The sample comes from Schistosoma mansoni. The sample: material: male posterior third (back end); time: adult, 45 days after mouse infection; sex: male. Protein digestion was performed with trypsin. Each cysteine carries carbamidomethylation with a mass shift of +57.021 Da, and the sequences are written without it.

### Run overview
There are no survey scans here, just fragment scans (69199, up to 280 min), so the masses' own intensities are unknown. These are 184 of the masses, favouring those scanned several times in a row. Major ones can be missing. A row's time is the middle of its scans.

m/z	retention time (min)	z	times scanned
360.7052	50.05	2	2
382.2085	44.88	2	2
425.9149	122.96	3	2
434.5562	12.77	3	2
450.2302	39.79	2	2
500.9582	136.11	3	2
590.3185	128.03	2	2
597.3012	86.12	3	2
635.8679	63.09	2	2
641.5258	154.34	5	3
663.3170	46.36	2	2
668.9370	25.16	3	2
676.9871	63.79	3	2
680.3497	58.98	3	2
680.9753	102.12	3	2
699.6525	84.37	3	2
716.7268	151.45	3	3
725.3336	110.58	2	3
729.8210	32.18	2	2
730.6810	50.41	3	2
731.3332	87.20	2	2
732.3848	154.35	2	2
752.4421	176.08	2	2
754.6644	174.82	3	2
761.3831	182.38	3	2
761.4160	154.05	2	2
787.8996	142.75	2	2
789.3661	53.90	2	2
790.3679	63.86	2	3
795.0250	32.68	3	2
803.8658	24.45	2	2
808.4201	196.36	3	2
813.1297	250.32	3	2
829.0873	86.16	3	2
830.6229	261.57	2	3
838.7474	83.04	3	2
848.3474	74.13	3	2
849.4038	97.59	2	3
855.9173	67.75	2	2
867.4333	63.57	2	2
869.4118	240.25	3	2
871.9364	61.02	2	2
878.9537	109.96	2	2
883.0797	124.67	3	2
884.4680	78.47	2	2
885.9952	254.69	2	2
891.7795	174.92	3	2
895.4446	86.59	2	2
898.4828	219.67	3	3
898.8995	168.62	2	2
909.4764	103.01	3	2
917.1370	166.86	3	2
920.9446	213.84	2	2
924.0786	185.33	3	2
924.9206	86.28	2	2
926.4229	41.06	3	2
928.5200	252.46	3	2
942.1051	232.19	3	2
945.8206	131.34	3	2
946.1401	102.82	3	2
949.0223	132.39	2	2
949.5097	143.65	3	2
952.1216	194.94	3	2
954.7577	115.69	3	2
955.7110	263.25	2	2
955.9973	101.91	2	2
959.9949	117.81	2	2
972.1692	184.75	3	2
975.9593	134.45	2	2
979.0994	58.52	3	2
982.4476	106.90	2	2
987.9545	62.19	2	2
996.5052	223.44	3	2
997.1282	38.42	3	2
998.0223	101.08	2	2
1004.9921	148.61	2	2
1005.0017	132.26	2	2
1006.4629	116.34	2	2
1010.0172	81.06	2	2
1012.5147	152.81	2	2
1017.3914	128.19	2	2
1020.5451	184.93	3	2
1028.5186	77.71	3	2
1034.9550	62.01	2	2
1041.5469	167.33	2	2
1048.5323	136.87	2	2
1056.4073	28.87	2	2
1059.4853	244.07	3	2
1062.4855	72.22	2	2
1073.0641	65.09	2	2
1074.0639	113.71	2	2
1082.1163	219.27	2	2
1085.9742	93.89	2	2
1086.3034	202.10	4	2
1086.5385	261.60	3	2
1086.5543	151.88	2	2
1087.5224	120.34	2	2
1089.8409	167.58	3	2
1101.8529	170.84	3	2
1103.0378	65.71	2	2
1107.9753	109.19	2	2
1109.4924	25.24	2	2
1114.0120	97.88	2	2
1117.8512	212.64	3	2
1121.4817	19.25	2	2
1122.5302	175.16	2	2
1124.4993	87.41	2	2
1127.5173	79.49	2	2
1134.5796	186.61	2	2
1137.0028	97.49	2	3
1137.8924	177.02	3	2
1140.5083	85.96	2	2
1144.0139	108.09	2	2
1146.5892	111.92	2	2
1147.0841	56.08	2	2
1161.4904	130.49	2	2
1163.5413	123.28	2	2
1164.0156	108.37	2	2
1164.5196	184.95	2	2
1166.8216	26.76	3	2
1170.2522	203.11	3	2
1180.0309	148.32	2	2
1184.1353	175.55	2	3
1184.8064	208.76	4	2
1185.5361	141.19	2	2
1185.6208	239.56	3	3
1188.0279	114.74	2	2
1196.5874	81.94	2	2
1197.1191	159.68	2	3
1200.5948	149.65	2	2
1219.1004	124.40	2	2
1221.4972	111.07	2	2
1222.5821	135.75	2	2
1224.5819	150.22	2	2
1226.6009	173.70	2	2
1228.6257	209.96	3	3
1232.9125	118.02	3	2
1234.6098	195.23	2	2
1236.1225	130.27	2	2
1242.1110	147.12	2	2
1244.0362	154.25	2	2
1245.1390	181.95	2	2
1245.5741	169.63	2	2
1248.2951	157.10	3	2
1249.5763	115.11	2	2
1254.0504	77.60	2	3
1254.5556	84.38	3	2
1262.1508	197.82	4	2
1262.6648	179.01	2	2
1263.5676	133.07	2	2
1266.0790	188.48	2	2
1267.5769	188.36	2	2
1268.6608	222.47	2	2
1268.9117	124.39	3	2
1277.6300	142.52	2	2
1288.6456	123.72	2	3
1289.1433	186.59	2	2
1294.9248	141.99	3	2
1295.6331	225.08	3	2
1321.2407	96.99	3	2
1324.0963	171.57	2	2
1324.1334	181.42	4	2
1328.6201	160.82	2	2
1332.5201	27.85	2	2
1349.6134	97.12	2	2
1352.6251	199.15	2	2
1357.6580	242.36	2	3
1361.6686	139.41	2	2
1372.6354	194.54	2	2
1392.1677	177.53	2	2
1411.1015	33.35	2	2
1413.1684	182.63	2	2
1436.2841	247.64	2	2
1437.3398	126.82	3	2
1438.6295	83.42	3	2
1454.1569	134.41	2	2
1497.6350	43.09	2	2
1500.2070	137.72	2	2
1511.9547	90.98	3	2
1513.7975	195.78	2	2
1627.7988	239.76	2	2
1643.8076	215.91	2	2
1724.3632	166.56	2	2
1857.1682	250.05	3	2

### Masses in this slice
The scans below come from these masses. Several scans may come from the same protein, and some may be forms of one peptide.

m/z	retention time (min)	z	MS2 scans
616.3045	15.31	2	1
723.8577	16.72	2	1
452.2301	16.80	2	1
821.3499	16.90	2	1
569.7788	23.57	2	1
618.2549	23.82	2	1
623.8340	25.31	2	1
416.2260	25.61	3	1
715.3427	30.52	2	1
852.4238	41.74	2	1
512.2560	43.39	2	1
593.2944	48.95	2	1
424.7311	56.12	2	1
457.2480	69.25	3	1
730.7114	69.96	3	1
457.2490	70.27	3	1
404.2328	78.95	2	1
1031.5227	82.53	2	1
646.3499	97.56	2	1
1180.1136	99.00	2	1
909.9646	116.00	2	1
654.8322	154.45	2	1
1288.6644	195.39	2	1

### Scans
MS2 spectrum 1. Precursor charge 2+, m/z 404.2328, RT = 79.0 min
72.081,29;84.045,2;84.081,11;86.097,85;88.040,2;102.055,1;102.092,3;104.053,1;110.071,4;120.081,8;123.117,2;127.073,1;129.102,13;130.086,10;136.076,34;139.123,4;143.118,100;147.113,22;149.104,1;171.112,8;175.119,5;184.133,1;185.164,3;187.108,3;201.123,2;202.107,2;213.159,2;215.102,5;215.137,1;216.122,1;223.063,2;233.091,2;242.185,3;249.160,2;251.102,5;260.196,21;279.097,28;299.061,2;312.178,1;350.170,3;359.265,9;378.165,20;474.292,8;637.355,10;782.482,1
Ions assigned: y1 at 147.113; y2 at 260.196; y3 at 359.265; y4 at 474.292; y5 at 637.355; b2 at 171.112; y1-H2O at 129.102; y1-NH3 at 130.086; y2-H2O at 242.185; a2 at 143.118; int(VL-CO) at 185.164; int(DV-CO) at 187.108; int(VL) at 213.159; int(DV) at 215.102; int(YD-CO) at 251.102; int(YD) at 279.097; int(YDV) at 378.165; imm V at 72.081; imm K-NH3 at 84.081; imm L/I at 86.097; imm D at 88.040; imm Y at 136.076
Hits:
#1 GLYDVLK (confidence 0.99)
Source protein: Putative chaperonin containing t-complex protein 1, zeta subunit, tcpz (G4V5L4)

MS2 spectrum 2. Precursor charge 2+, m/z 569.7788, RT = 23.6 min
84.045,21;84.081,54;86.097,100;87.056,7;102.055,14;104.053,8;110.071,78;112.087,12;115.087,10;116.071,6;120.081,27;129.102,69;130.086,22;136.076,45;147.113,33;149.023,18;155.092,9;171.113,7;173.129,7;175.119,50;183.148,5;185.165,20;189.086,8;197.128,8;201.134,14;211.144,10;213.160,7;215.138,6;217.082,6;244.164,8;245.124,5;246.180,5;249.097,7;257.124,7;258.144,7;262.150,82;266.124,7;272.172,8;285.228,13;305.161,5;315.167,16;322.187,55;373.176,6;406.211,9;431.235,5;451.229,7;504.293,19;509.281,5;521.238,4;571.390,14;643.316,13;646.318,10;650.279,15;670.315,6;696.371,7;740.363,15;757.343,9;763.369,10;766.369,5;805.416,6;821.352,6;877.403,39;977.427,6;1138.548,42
Ions assigned: y1 at 175.119; y2 at 262.150; y6 at 766.369; b2 at 217.082; b7 at 877.403; y2-NH3 at 245.124; a2 at 189.086; precursor at 1138.548; imm E-H2O at 84.045; imm L/I at 86.097; imm E at 102.055; imm R-NH3 at 112.087; imm F at 120.081
Hits:
#1 SEREFIDSR (confidence 0.99)
Source protein: Putative chaperonin containing t-complex protein 1, zeta subunit, tcpz (G4V5L4)

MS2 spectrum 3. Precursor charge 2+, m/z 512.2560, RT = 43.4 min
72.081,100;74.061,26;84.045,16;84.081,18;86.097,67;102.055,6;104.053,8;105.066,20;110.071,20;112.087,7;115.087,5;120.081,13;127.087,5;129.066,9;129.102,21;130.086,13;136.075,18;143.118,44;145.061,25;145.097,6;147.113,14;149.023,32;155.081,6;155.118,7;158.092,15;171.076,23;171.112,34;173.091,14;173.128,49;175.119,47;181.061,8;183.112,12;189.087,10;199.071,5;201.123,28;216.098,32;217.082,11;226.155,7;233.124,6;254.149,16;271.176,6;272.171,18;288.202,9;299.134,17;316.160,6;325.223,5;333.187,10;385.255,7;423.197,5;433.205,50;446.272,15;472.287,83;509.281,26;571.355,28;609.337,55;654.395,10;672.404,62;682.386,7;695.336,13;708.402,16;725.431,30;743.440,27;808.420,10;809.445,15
Ions assigned: y1 at 147.113; b2 at 217.082; y1-H2O at 129.102; y1-NH3 at 130.086; b2-H2O at 199.071; a1 at 74.061; a2 at 189.087; imm V at 72.081; imm K-NH3 at 84.081; imm L/I at 86.097; imm M at 104.053
Hits:
#1 TDMDTTLVK (confidence 0.90)
Source protein: Putative chaperonin containing t-complex protein 1, zeta subunit, tcpz (G4V5L4)

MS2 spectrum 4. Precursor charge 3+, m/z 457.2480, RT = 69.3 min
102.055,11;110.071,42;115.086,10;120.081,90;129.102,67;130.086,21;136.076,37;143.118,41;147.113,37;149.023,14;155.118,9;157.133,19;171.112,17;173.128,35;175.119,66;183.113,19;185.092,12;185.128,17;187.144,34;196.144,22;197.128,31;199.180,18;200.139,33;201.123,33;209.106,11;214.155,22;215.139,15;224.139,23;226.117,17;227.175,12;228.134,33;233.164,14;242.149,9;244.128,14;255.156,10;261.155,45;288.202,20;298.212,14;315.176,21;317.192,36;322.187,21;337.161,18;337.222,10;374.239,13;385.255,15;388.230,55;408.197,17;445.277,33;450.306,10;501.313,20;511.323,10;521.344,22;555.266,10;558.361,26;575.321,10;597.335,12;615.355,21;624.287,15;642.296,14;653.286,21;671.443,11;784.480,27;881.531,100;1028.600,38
Ions assigned: y1 at 175.119; y3 at 317.192; y4 at 388.230; y5 at 501.313; y6 at 615.355; b3 at 337.161; b4 at 408.197; b5 at 555.266; b6 at 642.296; b6-H2O at 624.287; imm H at 110.071; imm F at 120.081
Hits:
#1 AQHAFSINLAAAR (confidence 0.99)
Source protein: Putative chaperonin containing t-complex protein 1, zeta subunit, tcpz (G4V5L4)

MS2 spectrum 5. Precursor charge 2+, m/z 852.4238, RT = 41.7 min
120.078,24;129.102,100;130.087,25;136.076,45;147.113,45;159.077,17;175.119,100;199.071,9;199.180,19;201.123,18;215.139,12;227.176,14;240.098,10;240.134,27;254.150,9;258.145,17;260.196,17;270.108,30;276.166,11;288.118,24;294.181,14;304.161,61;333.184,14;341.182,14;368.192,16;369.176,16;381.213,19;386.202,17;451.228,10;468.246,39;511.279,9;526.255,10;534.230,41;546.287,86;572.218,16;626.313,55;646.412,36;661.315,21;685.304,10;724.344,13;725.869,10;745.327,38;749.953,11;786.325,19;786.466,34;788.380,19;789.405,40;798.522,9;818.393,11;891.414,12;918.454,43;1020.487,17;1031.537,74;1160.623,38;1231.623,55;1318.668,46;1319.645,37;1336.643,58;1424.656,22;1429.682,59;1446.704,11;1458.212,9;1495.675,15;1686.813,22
Ions assigned: y1 at 175.119; y2 at 304.161; y4 at 546.287; y5 at 661.315; y6 at 789.405; y7 at 918.454; y8 at 1031.537; y10 at 1231.623; y12 at 1446.704; y13++ at 788.380; b2 at 258.145; b3 at 386.202; y12-NH3 at 1429.682; b2-H2O at 240.134; b3-H2O at 368.192; b3-NH3 at 369.176; int(SAE-H2O) at 270.108; int(SAE) at 288.118
Hits:
#1 KEQSAEIEKDLEER (confidence 0.99)
Source protein: Tropomyosin-1 (A0A5K4FBW8)

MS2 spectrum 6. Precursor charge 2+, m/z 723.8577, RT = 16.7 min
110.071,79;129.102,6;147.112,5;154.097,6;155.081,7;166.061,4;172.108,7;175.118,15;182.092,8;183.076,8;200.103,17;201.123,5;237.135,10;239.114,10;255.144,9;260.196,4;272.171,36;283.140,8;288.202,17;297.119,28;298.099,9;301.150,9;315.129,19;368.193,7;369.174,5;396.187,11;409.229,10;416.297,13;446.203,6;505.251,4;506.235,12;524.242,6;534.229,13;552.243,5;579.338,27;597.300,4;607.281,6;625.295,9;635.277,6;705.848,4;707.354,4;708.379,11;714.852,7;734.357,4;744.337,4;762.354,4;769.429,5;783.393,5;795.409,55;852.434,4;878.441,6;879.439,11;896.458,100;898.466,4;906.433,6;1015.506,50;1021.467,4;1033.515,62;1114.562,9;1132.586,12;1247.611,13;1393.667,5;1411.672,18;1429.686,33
Ions assigned: y1 at 175.118; y2 at 272.171; y3 at 409.229; y5 at 579.338; y6 at 708.379; y7 at 795.409; y8 at 896.458; y9 at 1033.515; y10 at 1132.586; y11 at 1247.611; b2 at 200.103; b3 at 315.129; y2-NH3 at 255.144; y8-H2O at 878.441; y9-H2O at 1015.506; b2-H2O at 182.092; b2-NH3 at 183.076; b3-H2O at 297.119; b4-H2O at 396.187; b5-NH3 at 534.229; b6-NH3 at 635.277; a2 at 172.108; precursor-H2O++ at 714.852; int(VH) at 237.135; int(HT) at 239.114; imm H at 110.071
Hits:
#1 QADVHTSEGLHPR (confidence 0.99)
Source protein: Putative chaperonin containing t-complex protein 1, zeta subunit, tcpz (G4V5L4)

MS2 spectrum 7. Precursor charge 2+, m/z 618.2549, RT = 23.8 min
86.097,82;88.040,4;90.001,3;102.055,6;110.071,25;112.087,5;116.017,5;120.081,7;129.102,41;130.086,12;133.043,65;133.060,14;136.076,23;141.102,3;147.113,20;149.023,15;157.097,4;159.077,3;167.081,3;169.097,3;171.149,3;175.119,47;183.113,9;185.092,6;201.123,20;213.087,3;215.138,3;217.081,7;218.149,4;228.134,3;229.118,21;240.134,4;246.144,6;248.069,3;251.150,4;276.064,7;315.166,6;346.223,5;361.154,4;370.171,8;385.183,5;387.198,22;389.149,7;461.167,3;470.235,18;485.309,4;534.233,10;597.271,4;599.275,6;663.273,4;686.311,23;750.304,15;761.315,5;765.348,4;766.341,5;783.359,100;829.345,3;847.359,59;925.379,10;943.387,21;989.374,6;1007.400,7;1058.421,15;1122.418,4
Ions assigned: y1 at 175.119; y3 at 387.198; y4 at 534.233; y5 at 663.273; y6 at 750.304; y7 at 847.359; y9 at 1122.418; b2 at 229.118; b3 at 389.149; y3-NH3 at 370.171; y4-CH4SO at 470.235; y5-CH4SO at 599.275; y6-CH4SO at 686.311; y7-CH4SO at 783.359; y7-H2O at 829.345; y8-CH4SO at 943.387; y8-H2O at 989.374; y9-CH4SO at 1058.421; a2 at 201.123; a3 at 361.154; int(PSEM[Oxidation]) at 461.167; imm L/I at 86.097; imm D at 88.040; imm E at 102.055; imm R-NH3 at 112.087; imm C(cam) at 133.043
Hits:
#1 IDCPSEM[Oxidation]PDR (confidence 0.99)
Source protein: Putative chaperonin containing t-complex protein 1, zeta subunit, tcpz (G4V5L4)

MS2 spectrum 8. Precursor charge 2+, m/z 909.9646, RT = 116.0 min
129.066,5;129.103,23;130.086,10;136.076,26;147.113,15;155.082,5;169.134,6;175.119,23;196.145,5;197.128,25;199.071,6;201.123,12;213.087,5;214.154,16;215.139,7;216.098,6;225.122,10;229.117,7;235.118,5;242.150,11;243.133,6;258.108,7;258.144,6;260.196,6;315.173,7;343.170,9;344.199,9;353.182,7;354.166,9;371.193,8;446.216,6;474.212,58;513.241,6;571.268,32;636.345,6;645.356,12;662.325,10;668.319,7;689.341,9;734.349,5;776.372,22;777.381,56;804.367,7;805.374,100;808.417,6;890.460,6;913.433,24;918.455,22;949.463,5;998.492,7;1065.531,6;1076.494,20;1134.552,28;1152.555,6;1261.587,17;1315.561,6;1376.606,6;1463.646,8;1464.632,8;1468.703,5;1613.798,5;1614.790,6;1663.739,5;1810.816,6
Ions assigned: y1 at 147.113; y2 at 260.196; b2 at 242.150; b3 at 371.193; b10 at 1076.494; y1-H2O at 129.103; y1-NH3 at 130.086; b2-NH3 at 225.122; b3-H2O at 353.182; b3-NH3 at 354.166; b12-H2O at 1315.561; a2 at 214.154
Hits:
#1 QLESSESDTVQEIILK (confidence 0.90)
Source protein: Robl_LC7 domain-containing protein (A0A5K4FCG2)
Likely co-fragmented peptide: RGEMPPHIFSISDNAYHNMLQDR/3 at m/z 910.10, with y1 at 175.119; b3 at 343.170; b4 at 474.212; b5 at 571.268; y5 at 662.325; b6 at 668.319; y6 at 776.372; b7 at 805.374; y7 at 913.433; b8 at 918.455; b9 at 1065.531; b10 at 1152.555; y11 at 1376.606; y14 at 1663.739; y15 at 1810.816

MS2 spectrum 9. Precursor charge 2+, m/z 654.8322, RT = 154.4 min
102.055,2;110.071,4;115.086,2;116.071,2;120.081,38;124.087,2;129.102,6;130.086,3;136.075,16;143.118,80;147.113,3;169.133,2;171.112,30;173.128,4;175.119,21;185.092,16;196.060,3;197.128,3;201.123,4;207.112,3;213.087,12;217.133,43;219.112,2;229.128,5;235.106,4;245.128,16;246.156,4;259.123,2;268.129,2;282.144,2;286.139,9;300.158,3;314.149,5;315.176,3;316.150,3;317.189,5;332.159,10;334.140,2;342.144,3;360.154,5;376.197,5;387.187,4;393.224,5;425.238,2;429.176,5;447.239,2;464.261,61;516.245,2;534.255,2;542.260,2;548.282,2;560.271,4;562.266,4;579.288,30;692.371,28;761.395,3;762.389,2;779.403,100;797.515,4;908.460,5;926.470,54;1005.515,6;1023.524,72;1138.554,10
Ions assigned: y1 at 175.119; y2 at 246.156; y3 at 393.224; y4 at 464.261; y5 at 579.288; y6 at 692.371; y7 at 779.403; y8 at 926.470; y9 at 1023.524; y10 at 1138.554; b2 at 171.112; b3 at 286.139; y2-NH3 at 229.128; y3-NH3 at 376.197; y5-NH3 at 562.266; y7-H2O at 761.395; y8-H2O at 908.460; y9-H2O at 1005.515; b3-H2O at 268.129; a2 at 143.118; int(SL-CO) at 173.128; int(DP-CO) at 185.092; int(SL) at 201.123; int(FS-CO) at 207.112; int(DP) at 213.087; int(PF-CO) at 217.133; int(AF) at 219.112; int(FS) at 235.106; int(PF) at 245.128; int(PFS-H2O) at 314.149; int(SLD) at 316.150; int(PFS) at 332.159; int(DAF) at 334.140; int(DPF) at 360.154; int(SLDA) at 387.187; int(PFSLD) at 560.271; imm F at 120.081
Hits:
#1 GIDPFSLDAFAR (confidence 0.99)
Source protein: Putative chaperonin containing t-complex protein 1, zeta subunit, tcpz (G4V5L4)

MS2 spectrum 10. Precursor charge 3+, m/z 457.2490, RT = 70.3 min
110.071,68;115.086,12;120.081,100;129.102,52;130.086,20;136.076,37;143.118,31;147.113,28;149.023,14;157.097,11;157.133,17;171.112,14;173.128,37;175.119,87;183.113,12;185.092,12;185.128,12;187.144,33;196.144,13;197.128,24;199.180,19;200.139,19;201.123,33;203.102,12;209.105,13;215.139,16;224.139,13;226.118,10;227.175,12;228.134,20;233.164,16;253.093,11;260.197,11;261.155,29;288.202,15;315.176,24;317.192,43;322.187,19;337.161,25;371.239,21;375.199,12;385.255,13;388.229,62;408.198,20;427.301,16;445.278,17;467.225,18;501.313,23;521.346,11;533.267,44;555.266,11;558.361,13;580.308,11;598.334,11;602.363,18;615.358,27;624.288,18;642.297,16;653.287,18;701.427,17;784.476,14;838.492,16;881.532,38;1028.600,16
The same precursor as scan 4. The peaks in common include scan 4's b4, b5, b6, y1, y3, y4, y5 and y6.
Ions assigned: y1 at 175.119; y3 at 317.192; y4 at 388.229; y5 at 501.313; y6 at 615.358; b3 at 337.161; b4 at 408.198; b5 at 555.266; b6 at 642.297; y6-NH3 at 598.334; b6-H2O at 624.288; imm H at 110.071; imm F at 120.081
Hits:
#1 AQHAFSINLAAAR (confidence 0.99)
Source protein: Putative chaperonin containing t-complex protein 1, zeta subunit, tcpz (G4V5L4)

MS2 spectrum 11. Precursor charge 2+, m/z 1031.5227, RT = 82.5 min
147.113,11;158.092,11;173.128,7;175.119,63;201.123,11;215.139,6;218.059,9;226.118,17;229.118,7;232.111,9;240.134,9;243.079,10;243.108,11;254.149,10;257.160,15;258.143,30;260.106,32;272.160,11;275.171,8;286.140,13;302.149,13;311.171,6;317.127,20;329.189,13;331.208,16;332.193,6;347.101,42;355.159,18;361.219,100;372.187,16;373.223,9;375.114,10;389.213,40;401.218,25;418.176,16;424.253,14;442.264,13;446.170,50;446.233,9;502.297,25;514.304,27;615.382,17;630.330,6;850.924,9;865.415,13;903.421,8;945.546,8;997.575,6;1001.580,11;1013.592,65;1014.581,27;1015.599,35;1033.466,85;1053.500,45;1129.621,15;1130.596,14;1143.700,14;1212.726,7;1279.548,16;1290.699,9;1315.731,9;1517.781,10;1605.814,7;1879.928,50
Ions assigned: y1 at 147.113; y2 at 275.171; y3 at 389.213; y4 at 502.297; y5 at 615.382; y9 at 1015.599; y12 at 1315.731; y14 at 1517.781; b2 at 260.106; b3 at 317.127; b4 at 446.170; y2-H2O at 257.160; y2-NH3 at 258.143; y3-NH3 at 372.187; a2 at 232.111; a4 at 418.176; int(GEV) at 286.140; int(PGF) at 302.149; int(CGE) at 347.101; int(SDGD) at 375.114; int(PGFV) at 401.218; int(PGFVI) at 514.304
Hits:
#1 VCGEVSDGDKPGFVIINQK (confidence 0.90)
Source protein: Putative chaperonin containing t-complex protein 1, zeta subunit, tcpz (G4V5L4)

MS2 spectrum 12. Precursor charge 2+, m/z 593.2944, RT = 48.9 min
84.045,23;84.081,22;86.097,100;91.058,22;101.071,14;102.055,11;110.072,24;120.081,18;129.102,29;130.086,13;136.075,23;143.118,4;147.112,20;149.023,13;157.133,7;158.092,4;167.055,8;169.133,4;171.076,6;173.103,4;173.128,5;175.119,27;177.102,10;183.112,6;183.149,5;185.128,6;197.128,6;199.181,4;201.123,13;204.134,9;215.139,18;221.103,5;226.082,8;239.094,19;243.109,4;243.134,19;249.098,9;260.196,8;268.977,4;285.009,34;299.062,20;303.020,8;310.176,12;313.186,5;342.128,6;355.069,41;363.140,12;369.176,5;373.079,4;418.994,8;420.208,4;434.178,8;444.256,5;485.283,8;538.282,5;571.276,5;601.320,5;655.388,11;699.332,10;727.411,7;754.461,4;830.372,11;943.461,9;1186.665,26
Ions assigned: y1 at 175.119; y4 at 571.276; y5 at 699.332; y6 at 830.372; y7 at 943.461; b2 at 243.134; y1-NH3 at 158.092; a2 at 215.139; imm E-H2O at 84.045; imm L/I at 86.097; imm Q at 101.071; imm E at 102.055; imm H at 110.072
Hits:
#1 IELMQMQHR (confidence 0.99)
Source protein: Putative chaperonin containing t-complex protein 1, zeta subunit, tcpz (G4V5L4)

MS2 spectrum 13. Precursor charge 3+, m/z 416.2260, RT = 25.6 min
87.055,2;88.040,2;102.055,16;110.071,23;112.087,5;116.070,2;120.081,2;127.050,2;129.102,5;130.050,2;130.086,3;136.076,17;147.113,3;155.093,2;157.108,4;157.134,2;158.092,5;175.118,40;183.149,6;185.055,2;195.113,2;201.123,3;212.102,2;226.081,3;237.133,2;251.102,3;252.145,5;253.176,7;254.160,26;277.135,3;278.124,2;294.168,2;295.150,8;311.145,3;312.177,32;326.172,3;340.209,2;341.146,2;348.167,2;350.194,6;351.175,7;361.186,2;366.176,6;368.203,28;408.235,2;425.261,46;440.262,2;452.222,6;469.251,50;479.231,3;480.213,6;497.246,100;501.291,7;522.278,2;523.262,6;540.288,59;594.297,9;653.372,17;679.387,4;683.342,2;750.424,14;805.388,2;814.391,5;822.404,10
Ions assigned: y1 at 175.118; y2 at 312.177; y3 at 425.261; y4 at 540.288; y5 at 653.372; y6 at 750.424; b2 at 254.160; b3 at 368.203; b4 at 497.246; b5 at 594.297; b7 at 822.404; y1-H2O at 157.108; y1-NH3 at 158.092; y2-H2O at 294.168; y2-NH3 at 295.150; y3-NH3 at 408.235; y4-H2O at 522.278; y4-NH3 at 523.262; b2-NH3 at 237.133; b3-H2O at 350.194; b3-NH3 at 351.175; b4-H2O at 479.231; b4-NH3 at 480.213; b7-NH3 at 805.388; a3 at 340.209; a4 at 469.251; int(PN) at 212.102; int(PLD) at 326.172; int(PNE) at 341.146; int(DLH) at 366.176; imm N at 87.055; imm D at 88.040; imm E at 102.055; imm H at 110.071; imm R-NH3 at 112.087
Hits:
#1 RPNEPLDLHR (confidence 0.99)
Source protein: Putative chaperonin containing t-complex protein 1, zeta subunit, tcpz (G4V5L4)

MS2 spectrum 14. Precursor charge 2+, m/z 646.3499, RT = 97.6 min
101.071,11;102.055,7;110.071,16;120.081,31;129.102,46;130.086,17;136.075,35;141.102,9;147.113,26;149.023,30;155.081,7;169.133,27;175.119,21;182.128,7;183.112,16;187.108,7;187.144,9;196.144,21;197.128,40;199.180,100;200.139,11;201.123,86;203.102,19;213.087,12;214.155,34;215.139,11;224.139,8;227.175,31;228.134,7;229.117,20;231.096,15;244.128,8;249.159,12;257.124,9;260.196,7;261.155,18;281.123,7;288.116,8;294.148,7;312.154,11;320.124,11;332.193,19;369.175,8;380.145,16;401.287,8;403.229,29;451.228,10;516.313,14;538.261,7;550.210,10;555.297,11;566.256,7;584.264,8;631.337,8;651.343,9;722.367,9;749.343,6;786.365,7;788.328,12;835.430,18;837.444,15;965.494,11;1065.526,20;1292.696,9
Ions assigned: y1 at 147.113; y2 at 261.155; y3 at 332.193; y4 at 403.229; y5 at 516.313; y6 at 631.337; y8 at 835.430; y10 at 1065.526; b2 at 227.175; y1-H2O at 129.102; y1-NH3 at 130.086; y2-NH3 at 244.128; a2 at 199.180; int(AAN) at 257.124; int(TEG) at 288.116; int(GFD) at 320.124; imm E at 102.055; imm F at 120.081
Hits:
#1 LITEGFDIAANK (confidence 0.99)
Source protein: Putative chaperonin containing t-complex protein 1, zeta subunit, tcpz (G4V5L4)

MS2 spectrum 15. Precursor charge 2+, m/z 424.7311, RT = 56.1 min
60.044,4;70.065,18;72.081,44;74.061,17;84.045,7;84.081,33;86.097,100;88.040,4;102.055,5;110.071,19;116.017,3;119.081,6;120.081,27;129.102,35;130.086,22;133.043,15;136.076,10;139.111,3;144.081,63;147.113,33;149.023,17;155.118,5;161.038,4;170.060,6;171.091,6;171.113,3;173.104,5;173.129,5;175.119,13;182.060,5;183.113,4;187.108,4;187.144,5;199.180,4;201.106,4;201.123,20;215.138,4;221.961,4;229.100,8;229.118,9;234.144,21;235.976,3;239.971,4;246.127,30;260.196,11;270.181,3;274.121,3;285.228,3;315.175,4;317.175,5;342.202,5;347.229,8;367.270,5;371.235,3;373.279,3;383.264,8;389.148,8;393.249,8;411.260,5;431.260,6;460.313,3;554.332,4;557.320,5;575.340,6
Ions assigned: y1 at 147.113; y2 at 234.144; y3 at 347.229; y4 at 460.313; y5 at 575.340; b2 at 274.121; b3 at 389.148; y1-H2O at 129.102; y1-NH3 at 130.086; y5-H2O at 557.320; a1 at 133.043; a2 at 246.127; int(LDI) at 342.202; imm S at 60.044; imm K-NH3 at 84.081; imm L/I at 86.097; imm D at 88.040
Hits:
#1 CLDILSK (confidence 0.99)
Source protein: Putative chaperonin containing t-complex protein 1, zeta subunit, tcpz (G4V5L4)

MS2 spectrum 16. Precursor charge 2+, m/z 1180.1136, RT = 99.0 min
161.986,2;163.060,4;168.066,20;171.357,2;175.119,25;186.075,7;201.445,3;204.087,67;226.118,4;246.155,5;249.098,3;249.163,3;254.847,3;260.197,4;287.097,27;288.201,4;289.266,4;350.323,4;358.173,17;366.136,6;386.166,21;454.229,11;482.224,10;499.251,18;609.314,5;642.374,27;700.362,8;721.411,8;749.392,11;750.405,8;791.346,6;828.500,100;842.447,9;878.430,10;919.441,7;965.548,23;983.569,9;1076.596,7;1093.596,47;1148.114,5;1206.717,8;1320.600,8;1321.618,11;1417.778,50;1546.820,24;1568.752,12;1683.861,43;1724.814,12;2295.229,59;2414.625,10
Ions assigned: y1 at 175.119; y2 at 246.155; y8 at 828.500; y9 at 965.548; y10 at 1093.596; b3 at 287.097; b4 at 386.166; b5 at 499.251; b7 at 749.392; b8 at 878.430; y10-NH3 at 1076.596; y13-CH4SO at 1417.778; y14-CH4SO at 1546.820; b5-NH3 at 482.224; a4 at 358.173; precursor-CH4SO++ at 1148.114
Hits:
#1 DGNVLLHEM[Oxidation]QIQHPTASLIAR (confidence 0.99)
Source protein: Putative chaperonin containing t-complex protein 1, zeta subunit, tcpz (G4V5L4)

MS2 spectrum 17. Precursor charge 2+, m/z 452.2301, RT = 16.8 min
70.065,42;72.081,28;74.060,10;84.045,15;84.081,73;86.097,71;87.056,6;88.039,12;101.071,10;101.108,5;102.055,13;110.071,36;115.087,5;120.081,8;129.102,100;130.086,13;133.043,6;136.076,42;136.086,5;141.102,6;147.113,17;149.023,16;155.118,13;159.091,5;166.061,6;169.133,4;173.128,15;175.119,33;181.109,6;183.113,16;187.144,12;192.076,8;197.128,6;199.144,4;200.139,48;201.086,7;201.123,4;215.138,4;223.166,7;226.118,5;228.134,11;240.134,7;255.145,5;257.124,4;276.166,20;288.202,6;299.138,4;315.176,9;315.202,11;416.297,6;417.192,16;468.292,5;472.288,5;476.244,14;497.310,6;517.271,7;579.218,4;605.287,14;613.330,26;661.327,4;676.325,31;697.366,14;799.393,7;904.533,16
Ions assigned: y1 at 175.119; y2 at 276.166; y4 at 476.244; y5 at 605.287; y6 at 676.325; b2 at 228.134; a1 at 87.056; a2 at 200.139; imm T at 74.060; imm E-H2O at 84.045; imm L/I at 86.097; imm E at 102.055
Hits:
#1 NLAEAETR (confidence 0.99)
Source protein: Tropomyosin-1 (A0A5K4FBW8)

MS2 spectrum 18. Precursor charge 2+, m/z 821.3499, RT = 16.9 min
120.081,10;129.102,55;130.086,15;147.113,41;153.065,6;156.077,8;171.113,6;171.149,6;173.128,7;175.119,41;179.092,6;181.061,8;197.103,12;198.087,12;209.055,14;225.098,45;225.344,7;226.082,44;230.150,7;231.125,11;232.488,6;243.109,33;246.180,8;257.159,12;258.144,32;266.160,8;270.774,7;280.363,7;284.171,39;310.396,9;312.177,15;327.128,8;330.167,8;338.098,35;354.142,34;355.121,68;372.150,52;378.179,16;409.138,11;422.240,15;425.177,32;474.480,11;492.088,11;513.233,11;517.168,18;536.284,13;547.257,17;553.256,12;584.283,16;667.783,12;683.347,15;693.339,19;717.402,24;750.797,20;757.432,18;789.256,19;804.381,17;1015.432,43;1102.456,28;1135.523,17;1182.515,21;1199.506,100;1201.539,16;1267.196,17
Ions assigned: y1 at 147.113; y2 at 284.171; y5 at 584.283; y6 at 683.347; y9 at 1015.432; y10 at 1102.456; y11 at 1199.506; b2 at 243.109; b3 at 372.150; y1-H2O at 129.102; y1-NH3 at 130.086; y2-H2O at 266.160; b2-H2O at 225.098; b2-NH3 at 226.082; b3-H2O at 354.142; b3-NH3 at 355.121; b4-H2O at 425.177; int(VA) at 171.113; int(PSGCD) at 517.168
Hits:
#1 QNEAPSGCDVANDHK (confidence 0.99)
Source protein: Ras-associating domain-containing protein (A0A3Q0KLT4)

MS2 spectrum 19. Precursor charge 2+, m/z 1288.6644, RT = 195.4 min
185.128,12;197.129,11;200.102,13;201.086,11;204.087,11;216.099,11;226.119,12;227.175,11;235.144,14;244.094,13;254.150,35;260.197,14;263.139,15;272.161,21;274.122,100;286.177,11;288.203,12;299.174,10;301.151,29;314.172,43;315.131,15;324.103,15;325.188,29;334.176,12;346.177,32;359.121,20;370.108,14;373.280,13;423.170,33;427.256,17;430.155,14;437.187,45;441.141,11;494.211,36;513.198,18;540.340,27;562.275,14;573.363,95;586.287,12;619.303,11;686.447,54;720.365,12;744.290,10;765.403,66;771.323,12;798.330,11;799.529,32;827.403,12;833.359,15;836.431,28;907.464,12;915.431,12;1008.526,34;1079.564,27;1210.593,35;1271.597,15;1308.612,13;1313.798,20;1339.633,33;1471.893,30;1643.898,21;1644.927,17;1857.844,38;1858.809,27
Ions assigned: y2 at 260.197; y3 at 373.280; y5 at 573.363; y6 at 686.447; y7 at 799.529; y12 at 1313.798; y14 at 1471.893; y16 at 1643.898; b3 at 272.161; b6 at 586.287; b3-H2O at 254.150; b4-H2O at 325.188; int(TAQ) at 301.151; int(IAE) at 314.172; int(AQD) at 315.131; int(QDD) at 359.121; int(LIAE) at 427.256; int(AQDD) at 430.155
Hits:
#1 VATAQDDMTGDGTTSNVLLIAELLK (confidence 0.90)
Source protein: Putative chaperonin containing t-complex protein 1, zeta subunit, tcpz (G4V5L4)

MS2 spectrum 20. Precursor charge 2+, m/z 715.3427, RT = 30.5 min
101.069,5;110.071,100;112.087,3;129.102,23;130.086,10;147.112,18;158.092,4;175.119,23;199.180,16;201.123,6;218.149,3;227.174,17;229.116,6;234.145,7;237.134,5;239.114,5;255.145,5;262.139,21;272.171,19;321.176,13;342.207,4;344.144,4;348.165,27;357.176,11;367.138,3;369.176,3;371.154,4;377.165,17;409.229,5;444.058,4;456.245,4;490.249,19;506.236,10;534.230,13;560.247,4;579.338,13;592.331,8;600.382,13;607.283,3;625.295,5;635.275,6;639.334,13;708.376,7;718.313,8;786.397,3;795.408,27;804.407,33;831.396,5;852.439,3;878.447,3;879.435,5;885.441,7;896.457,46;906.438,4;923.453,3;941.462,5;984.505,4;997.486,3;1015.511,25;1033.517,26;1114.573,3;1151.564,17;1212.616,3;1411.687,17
Against scan 6, this peptide measures about 17.03 Da lighter. Shared peaks include scan 6's y1, y2, y3, y5, y6, y7, y8 and y9.
Ions assigned: y1 at 175.119; y2 at 272.171; y3 at 409.229; y5 at 579.338; y6 at 708.376; y7 at 795.408; y8 at 896.457; y9 at 1033.517; b5 at 534.230; b6 at 635.275; y1-NH3 at 158.092; y2-NH3 at 255.145; y8-H2O at 878.447; y8-NH3 at 879.435; y9-H2O at 1015.511; y10-H2O at 1114.573; a5 at 506.236; a6 at 607.283; int(VH) at 237.134; int(HT) at 239.114; imm H at 110.071; imm R-NH3 at 112.087
Hits:
#1 [Gln->pyro-Glu]-QADVHTSEGLHPR (confidence 0.99)
Source protein: Putative chaperonin containing t-complex protein 1, zeta subunit, tcpz (G4V5L4)

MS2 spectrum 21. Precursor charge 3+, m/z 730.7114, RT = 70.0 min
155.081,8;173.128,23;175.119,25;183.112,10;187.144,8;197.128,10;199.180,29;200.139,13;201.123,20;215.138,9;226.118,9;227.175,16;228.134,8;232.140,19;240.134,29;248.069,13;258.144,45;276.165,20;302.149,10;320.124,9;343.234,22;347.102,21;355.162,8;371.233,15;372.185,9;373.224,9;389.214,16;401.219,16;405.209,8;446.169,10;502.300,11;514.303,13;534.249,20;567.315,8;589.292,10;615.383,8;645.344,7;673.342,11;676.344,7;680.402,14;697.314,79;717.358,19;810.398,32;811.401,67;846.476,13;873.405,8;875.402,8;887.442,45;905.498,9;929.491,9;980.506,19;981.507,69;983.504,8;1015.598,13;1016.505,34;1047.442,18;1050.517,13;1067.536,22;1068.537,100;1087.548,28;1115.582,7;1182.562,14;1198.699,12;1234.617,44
Compared with scan 11, this peptide measures about 128.08 Da heavier. The peaks in common include scan 11's y3, y4, y5 and y9.
Ions assigned: y3 at 389.214; y4 at 502.300; y5 at 615.383; y9 at 1015.598; b6 at 673.342; b8 at 875.402; b10 at 1047.442; y2-NH3 at 258.144; y3-NH3 at 372.185; a6 at 645.344
Hits:
#1 KVCGEVSDGDKPGFVIINQK (confidence 0.90)
Source protein: Putative chaperonin containing t-complex protein 1, zeta subunit, tcpz (G4V5L4)

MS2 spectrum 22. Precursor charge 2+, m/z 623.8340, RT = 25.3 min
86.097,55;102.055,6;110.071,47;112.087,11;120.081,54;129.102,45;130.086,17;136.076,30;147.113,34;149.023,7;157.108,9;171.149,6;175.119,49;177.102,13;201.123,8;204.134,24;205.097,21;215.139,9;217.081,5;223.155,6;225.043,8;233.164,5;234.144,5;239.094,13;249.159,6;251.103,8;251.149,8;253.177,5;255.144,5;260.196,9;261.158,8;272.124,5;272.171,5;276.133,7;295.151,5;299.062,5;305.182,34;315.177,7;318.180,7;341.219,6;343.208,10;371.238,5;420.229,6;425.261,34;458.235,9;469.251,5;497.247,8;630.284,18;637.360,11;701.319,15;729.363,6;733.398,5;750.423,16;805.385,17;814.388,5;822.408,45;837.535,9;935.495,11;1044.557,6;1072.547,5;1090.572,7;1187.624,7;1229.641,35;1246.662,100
Same neutral mass as scan 13, in a different charge state and at about the same time. Recurring here: scan 13's b4, b7, y1, y3 and y6.
Ions assigned: y1 at 175.119; y3 at 425.261; y6 at 750.423; y9 at 1090.572; b4 at 497.247; b7 at 822.408; b8 at 935.495; b9 at 1072.547; y1-H2O at 157.108; y2-NH3 at 295.151; y5-H2O++ at 318.180; y6-NH3 at 733.398; b7-NH3 at 805.385; a4 at 469.251; a9 at 1044.557; precursor at 1246.662; imm L/I at 86.097; imm E at 102.055; imm H at 110.071; imm R-NH3 at 112.087
Hits:
#1 RPNEPLDLHR (confidence 0.99)
Source protein: Putative chaperonin containing t-complex protein 1, zeta subunit, tcpz (G4V5L4)

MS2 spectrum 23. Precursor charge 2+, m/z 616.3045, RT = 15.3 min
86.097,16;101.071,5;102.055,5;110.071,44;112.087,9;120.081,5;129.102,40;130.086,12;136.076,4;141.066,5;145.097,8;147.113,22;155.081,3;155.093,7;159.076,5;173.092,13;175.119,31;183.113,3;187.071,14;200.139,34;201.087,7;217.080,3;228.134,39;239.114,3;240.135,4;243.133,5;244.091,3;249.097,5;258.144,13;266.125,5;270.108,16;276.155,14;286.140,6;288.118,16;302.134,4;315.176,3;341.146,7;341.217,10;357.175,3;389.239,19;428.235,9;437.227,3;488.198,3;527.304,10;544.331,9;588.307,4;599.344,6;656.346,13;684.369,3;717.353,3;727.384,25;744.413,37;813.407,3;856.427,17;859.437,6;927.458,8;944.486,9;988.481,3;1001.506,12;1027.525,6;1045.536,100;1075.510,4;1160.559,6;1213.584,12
Ions assigned: y1 at 175.119; y4 at 544.331; y6 at 744.413; y7++ at 437.227; y8 at 944.486; y9 at 1045.536; y10 at 1160.559; b2 at 187.071; b3 at 288.118; b5 at 488.198; y3-NH3 at 428.235; y4-NH3 at 527.304; y5-NH3 at 656.346; y6-NH3 at 727.384; y7-NH3 at 856.427; y8-NH3 at 927.458; y9-H2O at 1027.525; b3-H2O at 270.108; b4-H2O at 341.146; a2 at 159.076; int(TA-CO) at 145.097; int(TA-H2O) at 155.081; int(TA) at 173.092; int(AE) at 201.087; int(DT) at 217.080; int(TAE) at 302.134; imm E at 102.055; imm R-NH3 at 112.087
Hits:
#1 ADTAEAEVNRR (confidence 0.99)
Source protein: Tropomyosin-1 (A0A5K4FBW8)

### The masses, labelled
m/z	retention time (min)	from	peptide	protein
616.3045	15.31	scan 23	ADTAEAEVNRR	Tropomyosin-1 (A0A5K4FBW8)
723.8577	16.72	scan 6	QADVHTSEGLHPR	Putative chaperonin containing t-complex protein 1, zeta subunit, tcpz (G4V5L4)
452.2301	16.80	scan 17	NLAEAETR	Tropomyosin-1 (A0A5K4FBW8)
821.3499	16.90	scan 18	QNEAPSGCDVANDHK	Ras-associating domain-containing protein (A0A3Q0KLT4)
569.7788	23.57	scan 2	SEREFIDSR	Putative chaperonin containing t-complex protein 1, zeta subunit, tcpz (G4V5L4)
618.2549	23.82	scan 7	IDCPSEM[Oxidation]PDR	Putative chaperonin containing t-complex protein 1, zeta subunit, tcpz (G4V5L4)
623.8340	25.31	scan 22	RPNEPLDLHR	Putative chaperonin containing t-complex protein 1, zeta subunit, tcpz (G4V5L4)
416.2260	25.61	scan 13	RPNEPLDLHR	Putative chaperonin containing t-complex protein 1, zeta subunit, tcpz (G4V5L4)
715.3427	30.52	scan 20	[Gln->pyro-Glu]-QADVHTSEGLHPR	Putative chaperonin containing t-complex protein 1, zeta subunit, tcpz (G4V5L4)
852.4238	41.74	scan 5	KEQSAEIEKDLEER	Tropomyosin-1 (A0A5K4FBW8)
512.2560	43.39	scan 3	TDMDTTLVK	Putative chaperonin containing t-complex protein 1, zeta subunit, tcpz (G4V5L4)
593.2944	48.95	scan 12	IELMQMQHR	Putative chaperonin containing t-complex protein 1, zeta subunit, tcpz (G4V5L4)
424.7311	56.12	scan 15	CLDILSK	Putative chaperonin containing t-complex protein 1, zeta subunit, tcpz (G4V5L4)
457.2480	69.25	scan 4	AQHAFSINLAAAR	Putative chaperonin containing t-complex protein 1, zeta subunit, tcpz (G4V5L4)
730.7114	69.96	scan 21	KVCGEVSDGDKPGFVIINQK	Putative chaperonin containing t-complex protein 1, zeta subunit, tcpz (G4V5L4)
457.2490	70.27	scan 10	AQHAFSINLAAAR	Putative chaperonin containing t-complex protein 1, zeta subunit, tcpz (G4V5L4)
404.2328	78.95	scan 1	GLYDVLK	Putative chaperonin containing t-complex protein 1, zeta subunit, tcpz (G4V5L4)
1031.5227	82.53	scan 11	VCGEVSDGDKPGFVIINQK	Putative chaperonin containing t-complex protein 1, zeta subunit, tcpz (G4V5L4)
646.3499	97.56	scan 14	LITEGFDIAANK	Putative chaperonin containing t-complex protein 1, zeta subunit, tcpz (G4V5L4)
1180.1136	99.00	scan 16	DGNVLLHEM[Oxidation]QIQHPTASLIAR	Putative chaperonin containing t-complex protein 1, zeta subunit, tcpz (G4V5L4)
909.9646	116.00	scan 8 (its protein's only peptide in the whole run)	QLESSESDTVQEIILK	Robl_LC7 domain-containing protein (A0A5K4FCG2) (rests on one peptide)
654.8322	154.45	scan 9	GIDPFSLDAFAR	Putative chaperonin containing t-complex protein 1, zeta subunit, tcpz (G4V5L4)
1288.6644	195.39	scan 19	VATAQDDMTGDGTTSNVLLIAELLK	Putative chaperonin containing t-complex protein 1, zeta subunit, tcpz (G4V5L4)

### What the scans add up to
- Scans 1, 2, 3, 4, 6, 7, 9, 10, 11, 12, 13, 14, 15, 16, 19, 20, 21 and 22: 15 peptides of Putative chaperonin containing t-complex protein 1, zeta subunit, tcpz (G4V5L4). These scans cover residues 16-35, 59-136, 139-148, 184-211, 265-273 and 283-314 of its 547 residues.
- Scans 5, 17 and 23: 3 peptides of Tropomyosin-1 (A0A5K4FBW8). These scans cover residues 139-146, 175-188 and 203-213 of its 248 residues.